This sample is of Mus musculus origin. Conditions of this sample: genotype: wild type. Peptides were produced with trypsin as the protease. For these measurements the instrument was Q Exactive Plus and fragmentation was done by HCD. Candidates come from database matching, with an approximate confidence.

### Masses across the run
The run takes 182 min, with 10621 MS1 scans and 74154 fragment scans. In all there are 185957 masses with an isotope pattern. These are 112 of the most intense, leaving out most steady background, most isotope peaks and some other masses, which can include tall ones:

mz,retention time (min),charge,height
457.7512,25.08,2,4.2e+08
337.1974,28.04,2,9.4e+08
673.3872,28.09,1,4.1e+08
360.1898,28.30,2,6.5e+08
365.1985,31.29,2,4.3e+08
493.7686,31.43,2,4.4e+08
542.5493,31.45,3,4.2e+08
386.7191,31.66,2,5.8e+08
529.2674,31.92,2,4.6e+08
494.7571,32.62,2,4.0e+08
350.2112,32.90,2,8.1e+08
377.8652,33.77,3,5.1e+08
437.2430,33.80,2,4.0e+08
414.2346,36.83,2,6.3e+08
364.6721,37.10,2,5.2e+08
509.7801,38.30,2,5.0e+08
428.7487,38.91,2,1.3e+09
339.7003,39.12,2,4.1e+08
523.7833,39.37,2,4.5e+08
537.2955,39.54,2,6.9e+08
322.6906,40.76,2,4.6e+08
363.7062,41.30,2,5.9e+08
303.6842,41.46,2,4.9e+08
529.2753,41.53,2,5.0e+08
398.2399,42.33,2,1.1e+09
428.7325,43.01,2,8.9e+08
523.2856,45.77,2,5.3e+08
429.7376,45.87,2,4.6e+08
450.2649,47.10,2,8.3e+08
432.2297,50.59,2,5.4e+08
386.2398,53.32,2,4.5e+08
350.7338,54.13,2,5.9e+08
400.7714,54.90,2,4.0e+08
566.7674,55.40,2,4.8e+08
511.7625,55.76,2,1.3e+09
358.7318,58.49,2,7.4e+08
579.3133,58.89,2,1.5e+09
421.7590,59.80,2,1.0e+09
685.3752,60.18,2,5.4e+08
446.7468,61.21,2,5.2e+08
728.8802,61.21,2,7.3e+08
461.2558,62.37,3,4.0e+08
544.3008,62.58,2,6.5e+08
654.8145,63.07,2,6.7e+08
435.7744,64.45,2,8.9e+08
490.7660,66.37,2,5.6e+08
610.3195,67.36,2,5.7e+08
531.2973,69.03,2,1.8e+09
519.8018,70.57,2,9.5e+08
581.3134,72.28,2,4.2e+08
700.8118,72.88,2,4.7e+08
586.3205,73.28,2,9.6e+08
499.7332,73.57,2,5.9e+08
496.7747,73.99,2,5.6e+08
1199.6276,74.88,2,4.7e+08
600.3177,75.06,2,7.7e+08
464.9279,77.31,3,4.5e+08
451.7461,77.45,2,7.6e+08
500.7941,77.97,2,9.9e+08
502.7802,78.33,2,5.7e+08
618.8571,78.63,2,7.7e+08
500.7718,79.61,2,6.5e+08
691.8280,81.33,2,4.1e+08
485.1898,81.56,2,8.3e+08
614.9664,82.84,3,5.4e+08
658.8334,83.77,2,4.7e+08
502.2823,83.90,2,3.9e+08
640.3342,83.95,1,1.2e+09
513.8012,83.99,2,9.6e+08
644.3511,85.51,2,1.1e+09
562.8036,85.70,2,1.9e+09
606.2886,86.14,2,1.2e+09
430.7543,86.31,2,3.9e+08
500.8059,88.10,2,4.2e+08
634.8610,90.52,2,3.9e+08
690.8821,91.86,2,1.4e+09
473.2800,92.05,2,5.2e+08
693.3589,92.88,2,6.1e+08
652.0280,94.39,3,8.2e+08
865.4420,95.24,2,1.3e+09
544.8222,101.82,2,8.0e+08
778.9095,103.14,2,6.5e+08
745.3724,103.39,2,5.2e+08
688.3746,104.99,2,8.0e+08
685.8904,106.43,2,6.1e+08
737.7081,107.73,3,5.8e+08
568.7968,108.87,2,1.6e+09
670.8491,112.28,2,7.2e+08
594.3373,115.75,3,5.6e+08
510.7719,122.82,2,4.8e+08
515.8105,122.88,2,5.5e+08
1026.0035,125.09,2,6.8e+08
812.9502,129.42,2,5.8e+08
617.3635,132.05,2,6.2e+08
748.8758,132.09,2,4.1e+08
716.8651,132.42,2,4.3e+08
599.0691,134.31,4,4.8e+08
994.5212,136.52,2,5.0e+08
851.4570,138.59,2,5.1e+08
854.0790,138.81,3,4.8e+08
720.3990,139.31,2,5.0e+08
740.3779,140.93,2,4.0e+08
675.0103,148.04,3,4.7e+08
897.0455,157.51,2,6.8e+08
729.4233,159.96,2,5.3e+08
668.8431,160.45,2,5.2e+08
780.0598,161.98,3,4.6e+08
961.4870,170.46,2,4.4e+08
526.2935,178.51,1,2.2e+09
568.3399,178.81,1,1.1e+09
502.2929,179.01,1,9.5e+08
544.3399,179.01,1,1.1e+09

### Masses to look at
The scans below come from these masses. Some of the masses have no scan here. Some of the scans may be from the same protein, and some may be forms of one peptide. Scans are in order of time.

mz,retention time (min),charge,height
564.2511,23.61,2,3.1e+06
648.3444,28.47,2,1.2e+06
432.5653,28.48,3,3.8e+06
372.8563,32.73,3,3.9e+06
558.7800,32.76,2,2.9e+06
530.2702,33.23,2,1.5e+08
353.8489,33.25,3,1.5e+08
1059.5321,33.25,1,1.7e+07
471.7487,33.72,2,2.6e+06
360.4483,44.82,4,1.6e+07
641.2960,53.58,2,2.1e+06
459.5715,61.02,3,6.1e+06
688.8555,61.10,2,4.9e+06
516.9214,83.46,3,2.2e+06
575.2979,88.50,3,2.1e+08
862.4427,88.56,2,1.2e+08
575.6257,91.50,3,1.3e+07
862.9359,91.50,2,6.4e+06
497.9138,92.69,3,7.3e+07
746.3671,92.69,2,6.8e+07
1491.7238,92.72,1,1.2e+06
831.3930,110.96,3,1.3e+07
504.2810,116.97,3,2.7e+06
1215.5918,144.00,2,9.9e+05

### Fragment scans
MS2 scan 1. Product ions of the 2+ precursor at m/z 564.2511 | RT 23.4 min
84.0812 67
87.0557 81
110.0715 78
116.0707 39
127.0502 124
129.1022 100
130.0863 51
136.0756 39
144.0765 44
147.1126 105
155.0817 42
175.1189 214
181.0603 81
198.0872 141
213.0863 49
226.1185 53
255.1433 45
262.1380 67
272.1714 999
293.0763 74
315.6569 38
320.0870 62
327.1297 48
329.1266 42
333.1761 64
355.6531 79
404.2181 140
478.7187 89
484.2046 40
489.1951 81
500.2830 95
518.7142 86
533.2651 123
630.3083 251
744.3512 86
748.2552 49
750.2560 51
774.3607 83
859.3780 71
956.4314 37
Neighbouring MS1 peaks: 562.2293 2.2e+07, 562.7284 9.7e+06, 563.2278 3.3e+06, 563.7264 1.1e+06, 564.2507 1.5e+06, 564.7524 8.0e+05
Marked peaks:
y6	630.3083
y4	404.2181
y1	147.1126
y1-H2O	129.1022
y9 2+	478.7187
y7	744.3512
imm(N)	87.0557
y8	859.3780
imm(K-NH3)	84.0812
y2	262.1380
y3	333.1761
y1-NH3	130.0863
int(PDN)	327.1297
a1	144.0765
int(PEAAD)	484.2046
y6 2+	315.6569
y9	956.4314
Candidates:
#1 [Carbamidomethyl]-NPDNPEAADK	0.90
Source protein: DnaJ homolog subfamily C member 5 (Dnajc5, P60904)

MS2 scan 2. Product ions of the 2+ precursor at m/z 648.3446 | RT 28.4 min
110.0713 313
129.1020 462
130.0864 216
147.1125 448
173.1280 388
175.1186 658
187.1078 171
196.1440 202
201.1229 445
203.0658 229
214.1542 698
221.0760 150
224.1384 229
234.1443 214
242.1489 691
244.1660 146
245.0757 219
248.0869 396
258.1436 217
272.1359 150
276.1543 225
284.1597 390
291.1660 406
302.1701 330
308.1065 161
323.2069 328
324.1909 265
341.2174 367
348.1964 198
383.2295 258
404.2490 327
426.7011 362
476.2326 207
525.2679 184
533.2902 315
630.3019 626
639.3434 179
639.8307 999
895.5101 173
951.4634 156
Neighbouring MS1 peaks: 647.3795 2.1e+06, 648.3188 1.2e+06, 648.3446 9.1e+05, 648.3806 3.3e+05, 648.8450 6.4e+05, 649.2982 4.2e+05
Marked peaks:
parent-NH3 2+	639.8307
y1	175.1186
b8 2+	426.7011
imm(H)	110.0713
b9 2+	476.2326
parent-H2O 2+	639.3434
y9	895.5101
b9	951.4634
b2	272.1359
Candidates:
#1 RDEHSGAVVVAR	0.90
Source protein: MAGUK p55 subfamily member 3 (Mpp3, O88910)

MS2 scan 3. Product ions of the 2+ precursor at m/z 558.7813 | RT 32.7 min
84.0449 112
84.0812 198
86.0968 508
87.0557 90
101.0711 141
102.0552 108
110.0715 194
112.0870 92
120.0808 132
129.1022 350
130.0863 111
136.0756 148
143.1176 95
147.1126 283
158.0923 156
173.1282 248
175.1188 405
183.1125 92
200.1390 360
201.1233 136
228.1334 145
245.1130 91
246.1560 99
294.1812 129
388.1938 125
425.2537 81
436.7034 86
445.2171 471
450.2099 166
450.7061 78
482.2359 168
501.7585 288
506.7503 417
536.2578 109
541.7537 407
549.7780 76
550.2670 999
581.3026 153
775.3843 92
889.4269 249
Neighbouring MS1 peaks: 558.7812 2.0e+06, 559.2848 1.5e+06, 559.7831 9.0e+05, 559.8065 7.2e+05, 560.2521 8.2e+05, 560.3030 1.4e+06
Marked peaks:
parent-NH3 2+	550.2670
imm(L/I)	86.0968
y7 2+	445.2171
y1	175.1188
a2	200.1390
y8 2+	501.7585
y7	889.4269
imm(H)	110.0715
y4	482.2359
y1-NH3	158.0923
y5	581.3026
imm(Y)	136.0756
b2	228.1334
y6 2+	388.1938
b4	536.2578
imm(R-NH3)	112.0870
y6	775.3843
a1	87.0557
y7-NH3 2+	436.7034
parent-H2O 2+	549.7780
Candidates:
#1 NLNH[Carbamidomethyl]VSYGR	0.90
Source protein: Glutamate dehydrogenase 1, mitochondrial (Glud1, P26443)

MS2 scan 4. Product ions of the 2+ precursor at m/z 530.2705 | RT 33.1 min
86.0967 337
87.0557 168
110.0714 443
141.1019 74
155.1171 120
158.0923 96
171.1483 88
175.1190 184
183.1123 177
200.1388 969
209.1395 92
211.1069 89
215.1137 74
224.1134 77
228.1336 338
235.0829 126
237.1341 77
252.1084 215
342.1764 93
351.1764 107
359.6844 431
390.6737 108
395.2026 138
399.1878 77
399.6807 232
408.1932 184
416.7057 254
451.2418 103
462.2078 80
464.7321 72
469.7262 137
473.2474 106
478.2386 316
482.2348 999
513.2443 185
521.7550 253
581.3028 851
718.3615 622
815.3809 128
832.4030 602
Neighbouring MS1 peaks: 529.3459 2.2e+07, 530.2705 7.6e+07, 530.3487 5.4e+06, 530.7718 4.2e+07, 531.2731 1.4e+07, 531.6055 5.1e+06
Against scan 3, the neutral mass is about 57.02 Da lighter. The peaks in common include that scan's b2, y1, y4 and y5. Moved by the same mass, divided by the ion's charge: that scan's y6 to 718.3615, y6 2+ to 359.6844, y7 to 832.4030, y7 2+ to 416.7057, y8 2+ to 473.2474.
Marked peaks:
y4	482.2348
a2	200.1388
y5	581.3028
y6	718.3615
y7	832.4030
imm(H)	110.0714
y6 2+	359.6844
b2	228.1336
imm(L/I)	86.0967
y7 2+	416.7057
parent-NH3 2+	521.7550
int(NH)	252.1084
y7-NH3 2+	408.1932
y1	175.1190
a1	87.0557
y3	395.2026
y7-NH3	815.3809
int(NHV)	351.1764
y8 2+	473.2474
y1-NH3	158.0923
b3	342.1764
int(HV-CO)	209.1395
b2-NH3	211.1069
b4-NH3	462.2078
int(NH-CO)	224.1134
int(HV)	237.1341
y2-NH3	215.1137
y8-NH3 2+	464.7321
Candidates:
#1 NLNHVSYGR	0.99
Source protein: Glutamate dehydrogenase 1, mitochondrial (Glud1, P26443)

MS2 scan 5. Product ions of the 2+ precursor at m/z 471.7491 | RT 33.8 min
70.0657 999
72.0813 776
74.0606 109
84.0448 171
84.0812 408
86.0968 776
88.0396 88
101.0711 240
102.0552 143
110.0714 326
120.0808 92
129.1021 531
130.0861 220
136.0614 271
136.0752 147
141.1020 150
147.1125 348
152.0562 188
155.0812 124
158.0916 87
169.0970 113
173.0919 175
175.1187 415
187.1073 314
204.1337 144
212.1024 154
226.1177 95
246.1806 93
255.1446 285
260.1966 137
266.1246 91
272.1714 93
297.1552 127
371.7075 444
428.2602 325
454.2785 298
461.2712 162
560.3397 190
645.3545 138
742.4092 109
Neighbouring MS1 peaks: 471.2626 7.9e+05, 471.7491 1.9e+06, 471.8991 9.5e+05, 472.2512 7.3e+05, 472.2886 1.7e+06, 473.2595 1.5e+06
Marked peaks:
imm(P)	70.0657
imm(L/I)	86.0968
y1-H2O	129.1021
y7 2+	371.7075
imm(K-NH3)	84.0812
y1	147.1125
y2-NH3	187.1073
imm(Q)	101.0711
y1-NH3	130.0861
a2	173.0919
imm(E-H2O)	84.0448
y2	204.1337
a1	102.0552
y6	645.3545
int(PAQ)	297.1552
y7	742.4092
Candidates:
#1 EAPAQELGK	0.99
Source protein: Intermembrane lipid transfer protein VPS13A (Vps13a, Q5H8C4)

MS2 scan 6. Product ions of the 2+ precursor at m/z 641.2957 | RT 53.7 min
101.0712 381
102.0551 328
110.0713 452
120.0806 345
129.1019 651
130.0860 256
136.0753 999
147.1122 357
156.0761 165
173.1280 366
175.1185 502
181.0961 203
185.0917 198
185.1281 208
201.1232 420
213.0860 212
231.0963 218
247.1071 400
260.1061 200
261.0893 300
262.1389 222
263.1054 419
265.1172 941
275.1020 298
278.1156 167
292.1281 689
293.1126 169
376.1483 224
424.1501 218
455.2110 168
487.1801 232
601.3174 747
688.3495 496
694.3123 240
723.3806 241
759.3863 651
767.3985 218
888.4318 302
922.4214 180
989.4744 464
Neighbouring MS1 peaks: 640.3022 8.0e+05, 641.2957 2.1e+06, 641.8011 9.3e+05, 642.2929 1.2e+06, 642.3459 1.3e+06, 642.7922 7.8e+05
Marked peaks:
imm(Y)	136.0753
a2	265.1172
y5	601.3174
y7	759.3863
y1-H2O	129.1019
y6	688.3495
y9	989.4744
y1	147.1122
a1	102.0551
y8	888.4318
b2-H2O	275.1020
y1-NH3	130.0860
b3-H2O	376.1483
y2	262.1389
int(TE)	231.0963
int(TE-H2O)	213.0860
int(SP)	185.0917
b2	293.1126
int(PLED)	455.2110
Candidates:
#1 EYTEASPLEDK	0.99
Source protein: Intermembrane lipid transfer protein VPS13A (Vps13a, Q5H8C4)

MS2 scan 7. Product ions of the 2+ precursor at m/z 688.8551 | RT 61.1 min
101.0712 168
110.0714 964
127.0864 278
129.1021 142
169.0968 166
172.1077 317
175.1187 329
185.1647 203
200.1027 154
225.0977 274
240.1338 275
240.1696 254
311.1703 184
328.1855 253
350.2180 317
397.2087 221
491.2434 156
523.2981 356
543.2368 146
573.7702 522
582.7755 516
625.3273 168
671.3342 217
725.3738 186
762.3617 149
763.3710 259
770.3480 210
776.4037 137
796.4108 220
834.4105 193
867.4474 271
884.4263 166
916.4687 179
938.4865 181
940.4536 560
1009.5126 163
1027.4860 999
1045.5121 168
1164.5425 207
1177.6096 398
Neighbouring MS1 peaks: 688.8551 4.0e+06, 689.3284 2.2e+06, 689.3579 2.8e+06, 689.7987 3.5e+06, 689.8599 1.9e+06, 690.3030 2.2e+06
Marked peaks:
y9	1027.4860
imm(H)	110.0714
y8	940.4536
y10-H2O 2+	573.7702
y10 2+	582.7755
y1	175.1187
b3	350.2180
int(HS)	225.0977
y6	770.3480
y10	1164.5425
a2	185.1647
Candidates:
#1 IVHSGLAYTMER	0.90
Source protein: Glutamate dehydrogenase 1, mitochondrial (Glud1, P26443)

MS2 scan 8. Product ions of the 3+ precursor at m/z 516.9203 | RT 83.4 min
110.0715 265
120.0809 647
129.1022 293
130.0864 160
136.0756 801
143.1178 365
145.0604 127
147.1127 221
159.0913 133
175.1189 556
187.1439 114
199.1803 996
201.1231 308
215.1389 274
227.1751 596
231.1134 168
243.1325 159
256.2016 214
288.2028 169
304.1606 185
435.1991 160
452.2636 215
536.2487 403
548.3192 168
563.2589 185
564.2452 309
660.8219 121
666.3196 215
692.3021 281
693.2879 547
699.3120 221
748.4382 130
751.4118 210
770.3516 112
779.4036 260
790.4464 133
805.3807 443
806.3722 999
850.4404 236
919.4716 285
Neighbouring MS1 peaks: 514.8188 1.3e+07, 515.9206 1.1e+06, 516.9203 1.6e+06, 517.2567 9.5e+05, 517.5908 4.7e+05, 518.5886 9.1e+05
Marked peaks:
imm(Y)	136.0756
y1	175.1189
y4	536.2487
a2	201.1231
imm(H)	110.0715
b7	779.4036
b8	850.4404
y5	699.3120
b6	666.3196
a7	751.4118
y2	304.1606
y3	435.1991
y11 2+	660.8219
y6	770.3516
Candidates:
#1 DIVH[Carbamidomethyl]SGLAYTMER	0.65
Source protein: Glutamate dehydrogenase 1, mitochondrial (Glud1, P26443), if the peptide is right

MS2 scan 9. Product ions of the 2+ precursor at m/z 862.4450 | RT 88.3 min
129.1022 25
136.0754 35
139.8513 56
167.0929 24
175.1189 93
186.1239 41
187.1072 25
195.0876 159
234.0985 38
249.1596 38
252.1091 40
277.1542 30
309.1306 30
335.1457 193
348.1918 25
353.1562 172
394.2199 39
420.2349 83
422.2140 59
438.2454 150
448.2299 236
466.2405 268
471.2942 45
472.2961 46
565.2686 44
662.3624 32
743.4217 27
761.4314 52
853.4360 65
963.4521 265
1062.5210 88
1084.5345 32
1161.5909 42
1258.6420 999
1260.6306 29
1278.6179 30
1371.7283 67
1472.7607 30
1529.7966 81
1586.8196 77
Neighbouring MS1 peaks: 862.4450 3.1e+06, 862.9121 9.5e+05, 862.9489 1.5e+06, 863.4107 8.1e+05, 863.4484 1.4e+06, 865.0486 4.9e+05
Marked peaks:
y11	1258.6420
b5	466.2405
y8	963.4521
b5-H2O	448.2299
b4-H2O	335.1457
b4	353.1562
b2	195.0876
a5	438.2454
y1	175.1189
y9	1062.5210
y14	1529.7966
y15	1586.8196
y12	1371.7283
parent-H2O 2+	853.4360
b8	761.4314
y4	565.2686
y10	1161.5909
b3	252.1091
b3-H2O	234.0985
b7	662.3624
b8-H2O	743.4217
a2	167.0929
Candidates:
#1 HGGTIPVVPTAEFQDR	0.99
Source protein: Glutamate dehydrogenase 1, mitochondrial (Glud1, P26443)

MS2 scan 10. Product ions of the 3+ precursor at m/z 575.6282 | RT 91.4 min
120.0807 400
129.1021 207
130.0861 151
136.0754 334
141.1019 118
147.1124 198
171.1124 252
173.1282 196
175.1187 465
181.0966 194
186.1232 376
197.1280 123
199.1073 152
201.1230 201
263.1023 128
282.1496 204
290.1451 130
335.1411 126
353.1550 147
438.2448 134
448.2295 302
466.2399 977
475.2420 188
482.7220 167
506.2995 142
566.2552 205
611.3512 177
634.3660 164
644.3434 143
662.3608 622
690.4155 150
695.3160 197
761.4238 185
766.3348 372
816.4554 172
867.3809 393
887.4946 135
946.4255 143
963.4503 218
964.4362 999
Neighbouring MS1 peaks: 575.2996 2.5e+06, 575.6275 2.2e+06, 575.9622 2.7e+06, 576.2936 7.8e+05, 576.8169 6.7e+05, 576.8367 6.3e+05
Compared with scan 9, the neutral mass is about 0.99 Da heavier. The peaks in common include scan 9's b4, b5, b7, b8 and y1. Shifted by that mass: scan 9's y4 to 566.2552, y8 to 964.4362.
Marked peaks:
y8	964.4362
b5	466.2399
b7	662.3608
y1	175.1187
imm(F)	120.0807
y7	867.3809
y6	766.3348
b5-H2O	448.2295
int(PT-CO)	171.1124
y4	566.2552
b6 2+	282.1496
int(PT-H2O)	181.0966
b8	761.4238
y8 2+	482.7220
a7	634.3660
int(PT)	199.1073
b4	353.1550
y8-H2O	946.4255
b7-H2O	644.3434
a5	438.2448
y2	290.1451
int(PV)	197.1280
Candidates:
#1 HGGTIPVVPTAEFQ[Deamidated]DR	0.98
Source protein: Glutamate dehydrogenase 1, mitochondrial (Glud1, P26443)

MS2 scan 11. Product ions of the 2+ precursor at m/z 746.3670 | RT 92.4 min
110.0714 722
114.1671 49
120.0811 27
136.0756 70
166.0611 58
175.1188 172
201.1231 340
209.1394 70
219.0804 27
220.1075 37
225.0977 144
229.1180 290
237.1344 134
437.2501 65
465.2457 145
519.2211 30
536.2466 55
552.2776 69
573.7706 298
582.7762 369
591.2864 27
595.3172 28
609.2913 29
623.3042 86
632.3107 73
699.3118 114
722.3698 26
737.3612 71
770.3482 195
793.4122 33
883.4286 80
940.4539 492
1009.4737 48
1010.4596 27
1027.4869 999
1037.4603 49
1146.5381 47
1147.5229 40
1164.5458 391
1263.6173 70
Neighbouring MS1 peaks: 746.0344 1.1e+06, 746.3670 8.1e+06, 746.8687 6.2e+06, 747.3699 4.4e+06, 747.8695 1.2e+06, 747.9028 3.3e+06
Against scan 7, the neutral mass is about 115.02 Da heavier. The peaks in common include scan 7's y1, y6, y8, y9, y10 and y10 2+. Moved by the same mass: that scan's b3 to 465.2457 (b4 here).
Marked peaks:
y9	1027.4869
imm(H)	110.0714
y8	940.4539
y10	1164.5458
y10 2+	582.7762
a2	201.1231
y10-H2O 2+	573.7706
b2	229.1180
y6	770.3482
y1	175.1188
b4	465.2457
int(HS)	225.0977
int(VH)	237.1344
y5	699.3118
y11-H2O 2+	623.3042
y7	883.4286
y11 2+	632.3107
parent-H2O 2+	737.3612
imm(Y)	136.0756
y11	1263.6173
int(VH-CO)	209.1394
b5	552.2776
a4	437.2501
y4	536.2466
y9-H2O	1009.4737
y10-H2O	1146.5381
y10-NH3	1147.5229
b8	793.4122
y4-NH3	519.2211
y9-NH3	1010.4596
b6-H2O	591.2864
Candidates:
#1 DIVHSGLAYTMER	0.99
Source protein: Glutamate dehydrogenase 1, mitochondrial (Glud1, P26443)

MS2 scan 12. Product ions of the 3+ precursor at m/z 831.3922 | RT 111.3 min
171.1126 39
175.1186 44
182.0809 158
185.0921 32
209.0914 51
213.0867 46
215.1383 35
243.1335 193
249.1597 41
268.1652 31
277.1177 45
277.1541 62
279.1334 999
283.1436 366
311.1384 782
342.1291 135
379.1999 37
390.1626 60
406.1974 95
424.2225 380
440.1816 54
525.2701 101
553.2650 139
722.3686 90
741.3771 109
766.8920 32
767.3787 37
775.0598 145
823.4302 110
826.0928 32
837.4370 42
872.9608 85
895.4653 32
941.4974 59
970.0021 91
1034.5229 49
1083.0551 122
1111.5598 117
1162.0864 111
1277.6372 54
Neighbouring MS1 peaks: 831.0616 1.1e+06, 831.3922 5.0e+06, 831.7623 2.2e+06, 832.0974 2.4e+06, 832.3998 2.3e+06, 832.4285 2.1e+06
Marked peaks:
b3	342.1291
b2	213.0867
y15 2+	837.4370
y8	895.4653
a2	185.0921
Candidates:
#1 DPEVC[Carbamidomethyl]TDPTQLTTHAMGVNIYK selected as M+2	0.55
Source protein: Large ribosomal subunit protein mL54 (Mrpl54, Q9CPW3), if the peptide is right

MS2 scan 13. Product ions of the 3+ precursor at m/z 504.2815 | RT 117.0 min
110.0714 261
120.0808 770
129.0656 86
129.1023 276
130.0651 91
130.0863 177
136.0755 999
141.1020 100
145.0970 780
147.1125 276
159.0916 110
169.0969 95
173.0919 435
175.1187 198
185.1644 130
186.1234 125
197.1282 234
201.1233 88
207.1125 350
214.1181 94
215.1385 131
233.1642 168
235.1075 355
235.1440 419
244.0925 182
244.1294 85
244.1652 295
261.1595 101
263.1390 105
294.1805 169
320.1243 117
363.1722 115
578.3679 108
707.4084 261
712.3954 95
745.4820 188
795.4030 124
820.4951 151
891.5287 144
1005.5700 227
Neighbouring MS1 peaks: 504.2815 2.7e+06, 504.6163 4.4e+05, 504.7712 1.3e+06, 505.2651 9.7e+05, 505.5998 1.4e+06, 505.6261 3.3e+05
Marked peaks:
imm(Y)	136.0755
a2	145.0970
imm(F)	120.0808
b2	173.0919
int(YV-CO)	235.1440
int(AY)	235.1075
int(AY-CO)	207.1125
y1-H2O	129.1023
y1	147.1125
y5	707.4084
y3 2+	197.1282
y8	1005.5700
y1-NH3	130.0863
y2	294.1805
y6	820.4951
y7	891.5287
int(VN-CO)	186.1234
y4	578.3679
int(YV)	263.1390
int(VN)	214.1181
b3	244.1294
Candidates:
#1 TAAYVNAIEK[Carbamidomethyl]VFK	0.75
Source protein: Glutamate dehydrogenase 1, mitochondrial (Glud1, P26443), if the peptide is right

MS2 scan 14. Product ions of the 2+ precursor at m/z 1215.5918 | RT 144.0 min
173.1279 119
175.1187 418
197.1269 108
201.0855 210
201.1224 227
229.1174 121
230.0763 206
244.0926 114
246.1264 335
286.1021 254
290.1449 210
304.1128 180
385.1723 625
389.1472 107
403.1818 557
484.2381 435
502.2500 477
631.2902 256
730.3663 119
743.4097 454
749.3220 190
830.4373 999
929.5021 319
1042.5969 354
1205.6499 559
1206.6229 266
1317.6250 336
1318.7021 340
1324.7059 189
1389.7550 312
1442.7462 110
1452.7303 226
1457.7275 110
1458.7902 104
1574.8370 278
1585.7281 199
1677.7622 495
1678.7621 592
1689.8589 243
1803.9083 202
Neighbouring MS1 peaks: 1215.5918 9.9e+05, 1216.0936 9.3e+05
Marked peaks:
y7	830.4373
y10	1205.6499
y6	743.4097
y1	175.1187
y9	1042.5969
y8	929.5021
y12	1389.7550
y14	1574.8370
y15	1689.8589
y16	1803.9083
Candidates:
#1 TFC[Carbamidomethyl]FANN[Deamidated]GQALYLVSPTEIQR	0.85
Source protein: Syntaxin-binding protein 5 (Stxbp5, Q8K400)

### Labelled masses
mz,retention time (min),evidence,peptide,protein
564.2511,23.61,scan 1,[Carbamidomethyl]-NPDNPEAADK,Dnajc5
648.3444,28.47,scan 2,RDEHSGAVVVAR,Mpp3
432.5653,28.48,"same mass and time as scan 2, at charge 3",RDEHSGAVVVAR,Mpp3
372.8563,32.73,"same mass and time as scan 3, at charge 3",NLNH[Carbamidomethyl]VSYGR,Glud1
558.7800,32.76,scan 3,NLNH[Carbamidomethyl]VSYGR,Glud1
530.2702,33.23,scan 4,NLNHVSYGR,Glud1
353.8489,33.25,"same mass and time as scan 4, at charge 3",NLNHVSYGR,Glud1
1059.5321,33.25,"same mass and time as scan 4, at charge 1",NLNHVSYGR,Glud1
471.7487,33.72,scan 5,EAPAQELGK,Vps13a
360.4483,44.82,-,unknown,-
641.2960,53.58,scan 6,EYTEASPLEDK,Vps13a
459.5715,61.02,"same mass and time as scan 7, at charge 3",IVHSGLAYTMER,Glud1
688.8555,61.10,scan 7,IVHSGLAYTMER,Glud1
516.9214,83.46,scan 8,DIVH[Carbamidomethyl]SGLAYTMER (uncertain),"Glud1, if the peptide is right"
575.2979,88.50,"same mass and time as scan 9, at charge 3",HGGTIPVVPTAEFQDR,Glud1
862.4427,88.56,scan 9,HGGTIPVVPTAEFQDR,Glud1
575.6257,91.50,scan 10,HGGTIPVVPTAEFQ[Deamidated]DR,Glud1
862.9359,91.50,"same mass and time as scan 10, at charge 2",HGGTIPVVPTAEFQ[Deamidated]DR,Glud1
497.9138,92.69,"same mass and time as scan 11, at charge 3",DIVHSGLAYTMER,Glud1
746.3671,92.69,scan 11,DIVHSGLAYTMER,Glud1
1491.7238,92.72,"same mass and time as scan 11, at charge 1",DIVHSGLAYTMER,Glud1
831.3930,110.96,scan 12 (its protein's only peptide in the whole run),DPEVC[Carbamidomethyl]TDPTQLTTHAMGVNIYK selected as M+2 (uncertain),"Mrpl54, if the peptide is right (rests on one peptide)"
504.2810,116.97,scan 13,TAAYVNAIEK[Carbamidomethyl]VFK (uncertain),"Glud1, if the peptide is right"
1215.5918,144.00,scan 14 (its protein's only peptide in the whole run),TFC[Carbamidomethyl]FANN[Deamidated]GQALYLVSPTEIQR,Stxbp5 (rests on one peptide)

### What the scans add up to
- Scans 3, 4, 7, 9, 10 and 11: 4 peptides of Glutamate dehydrogenase 1, mitochondrial (Glud1, P26443). These scans cover residues 445-453, 481-496 and 504-516 of its 558 residues. Scans 8 and 13 may belong here too.
- Scans 5 and 6: 2 peptides of Intermembrane lipid transfer protein VPS13A (Vps13a, Q5H8C4). These scans cover residues 1536-1544 and 2576-2586 of its 3166 residues.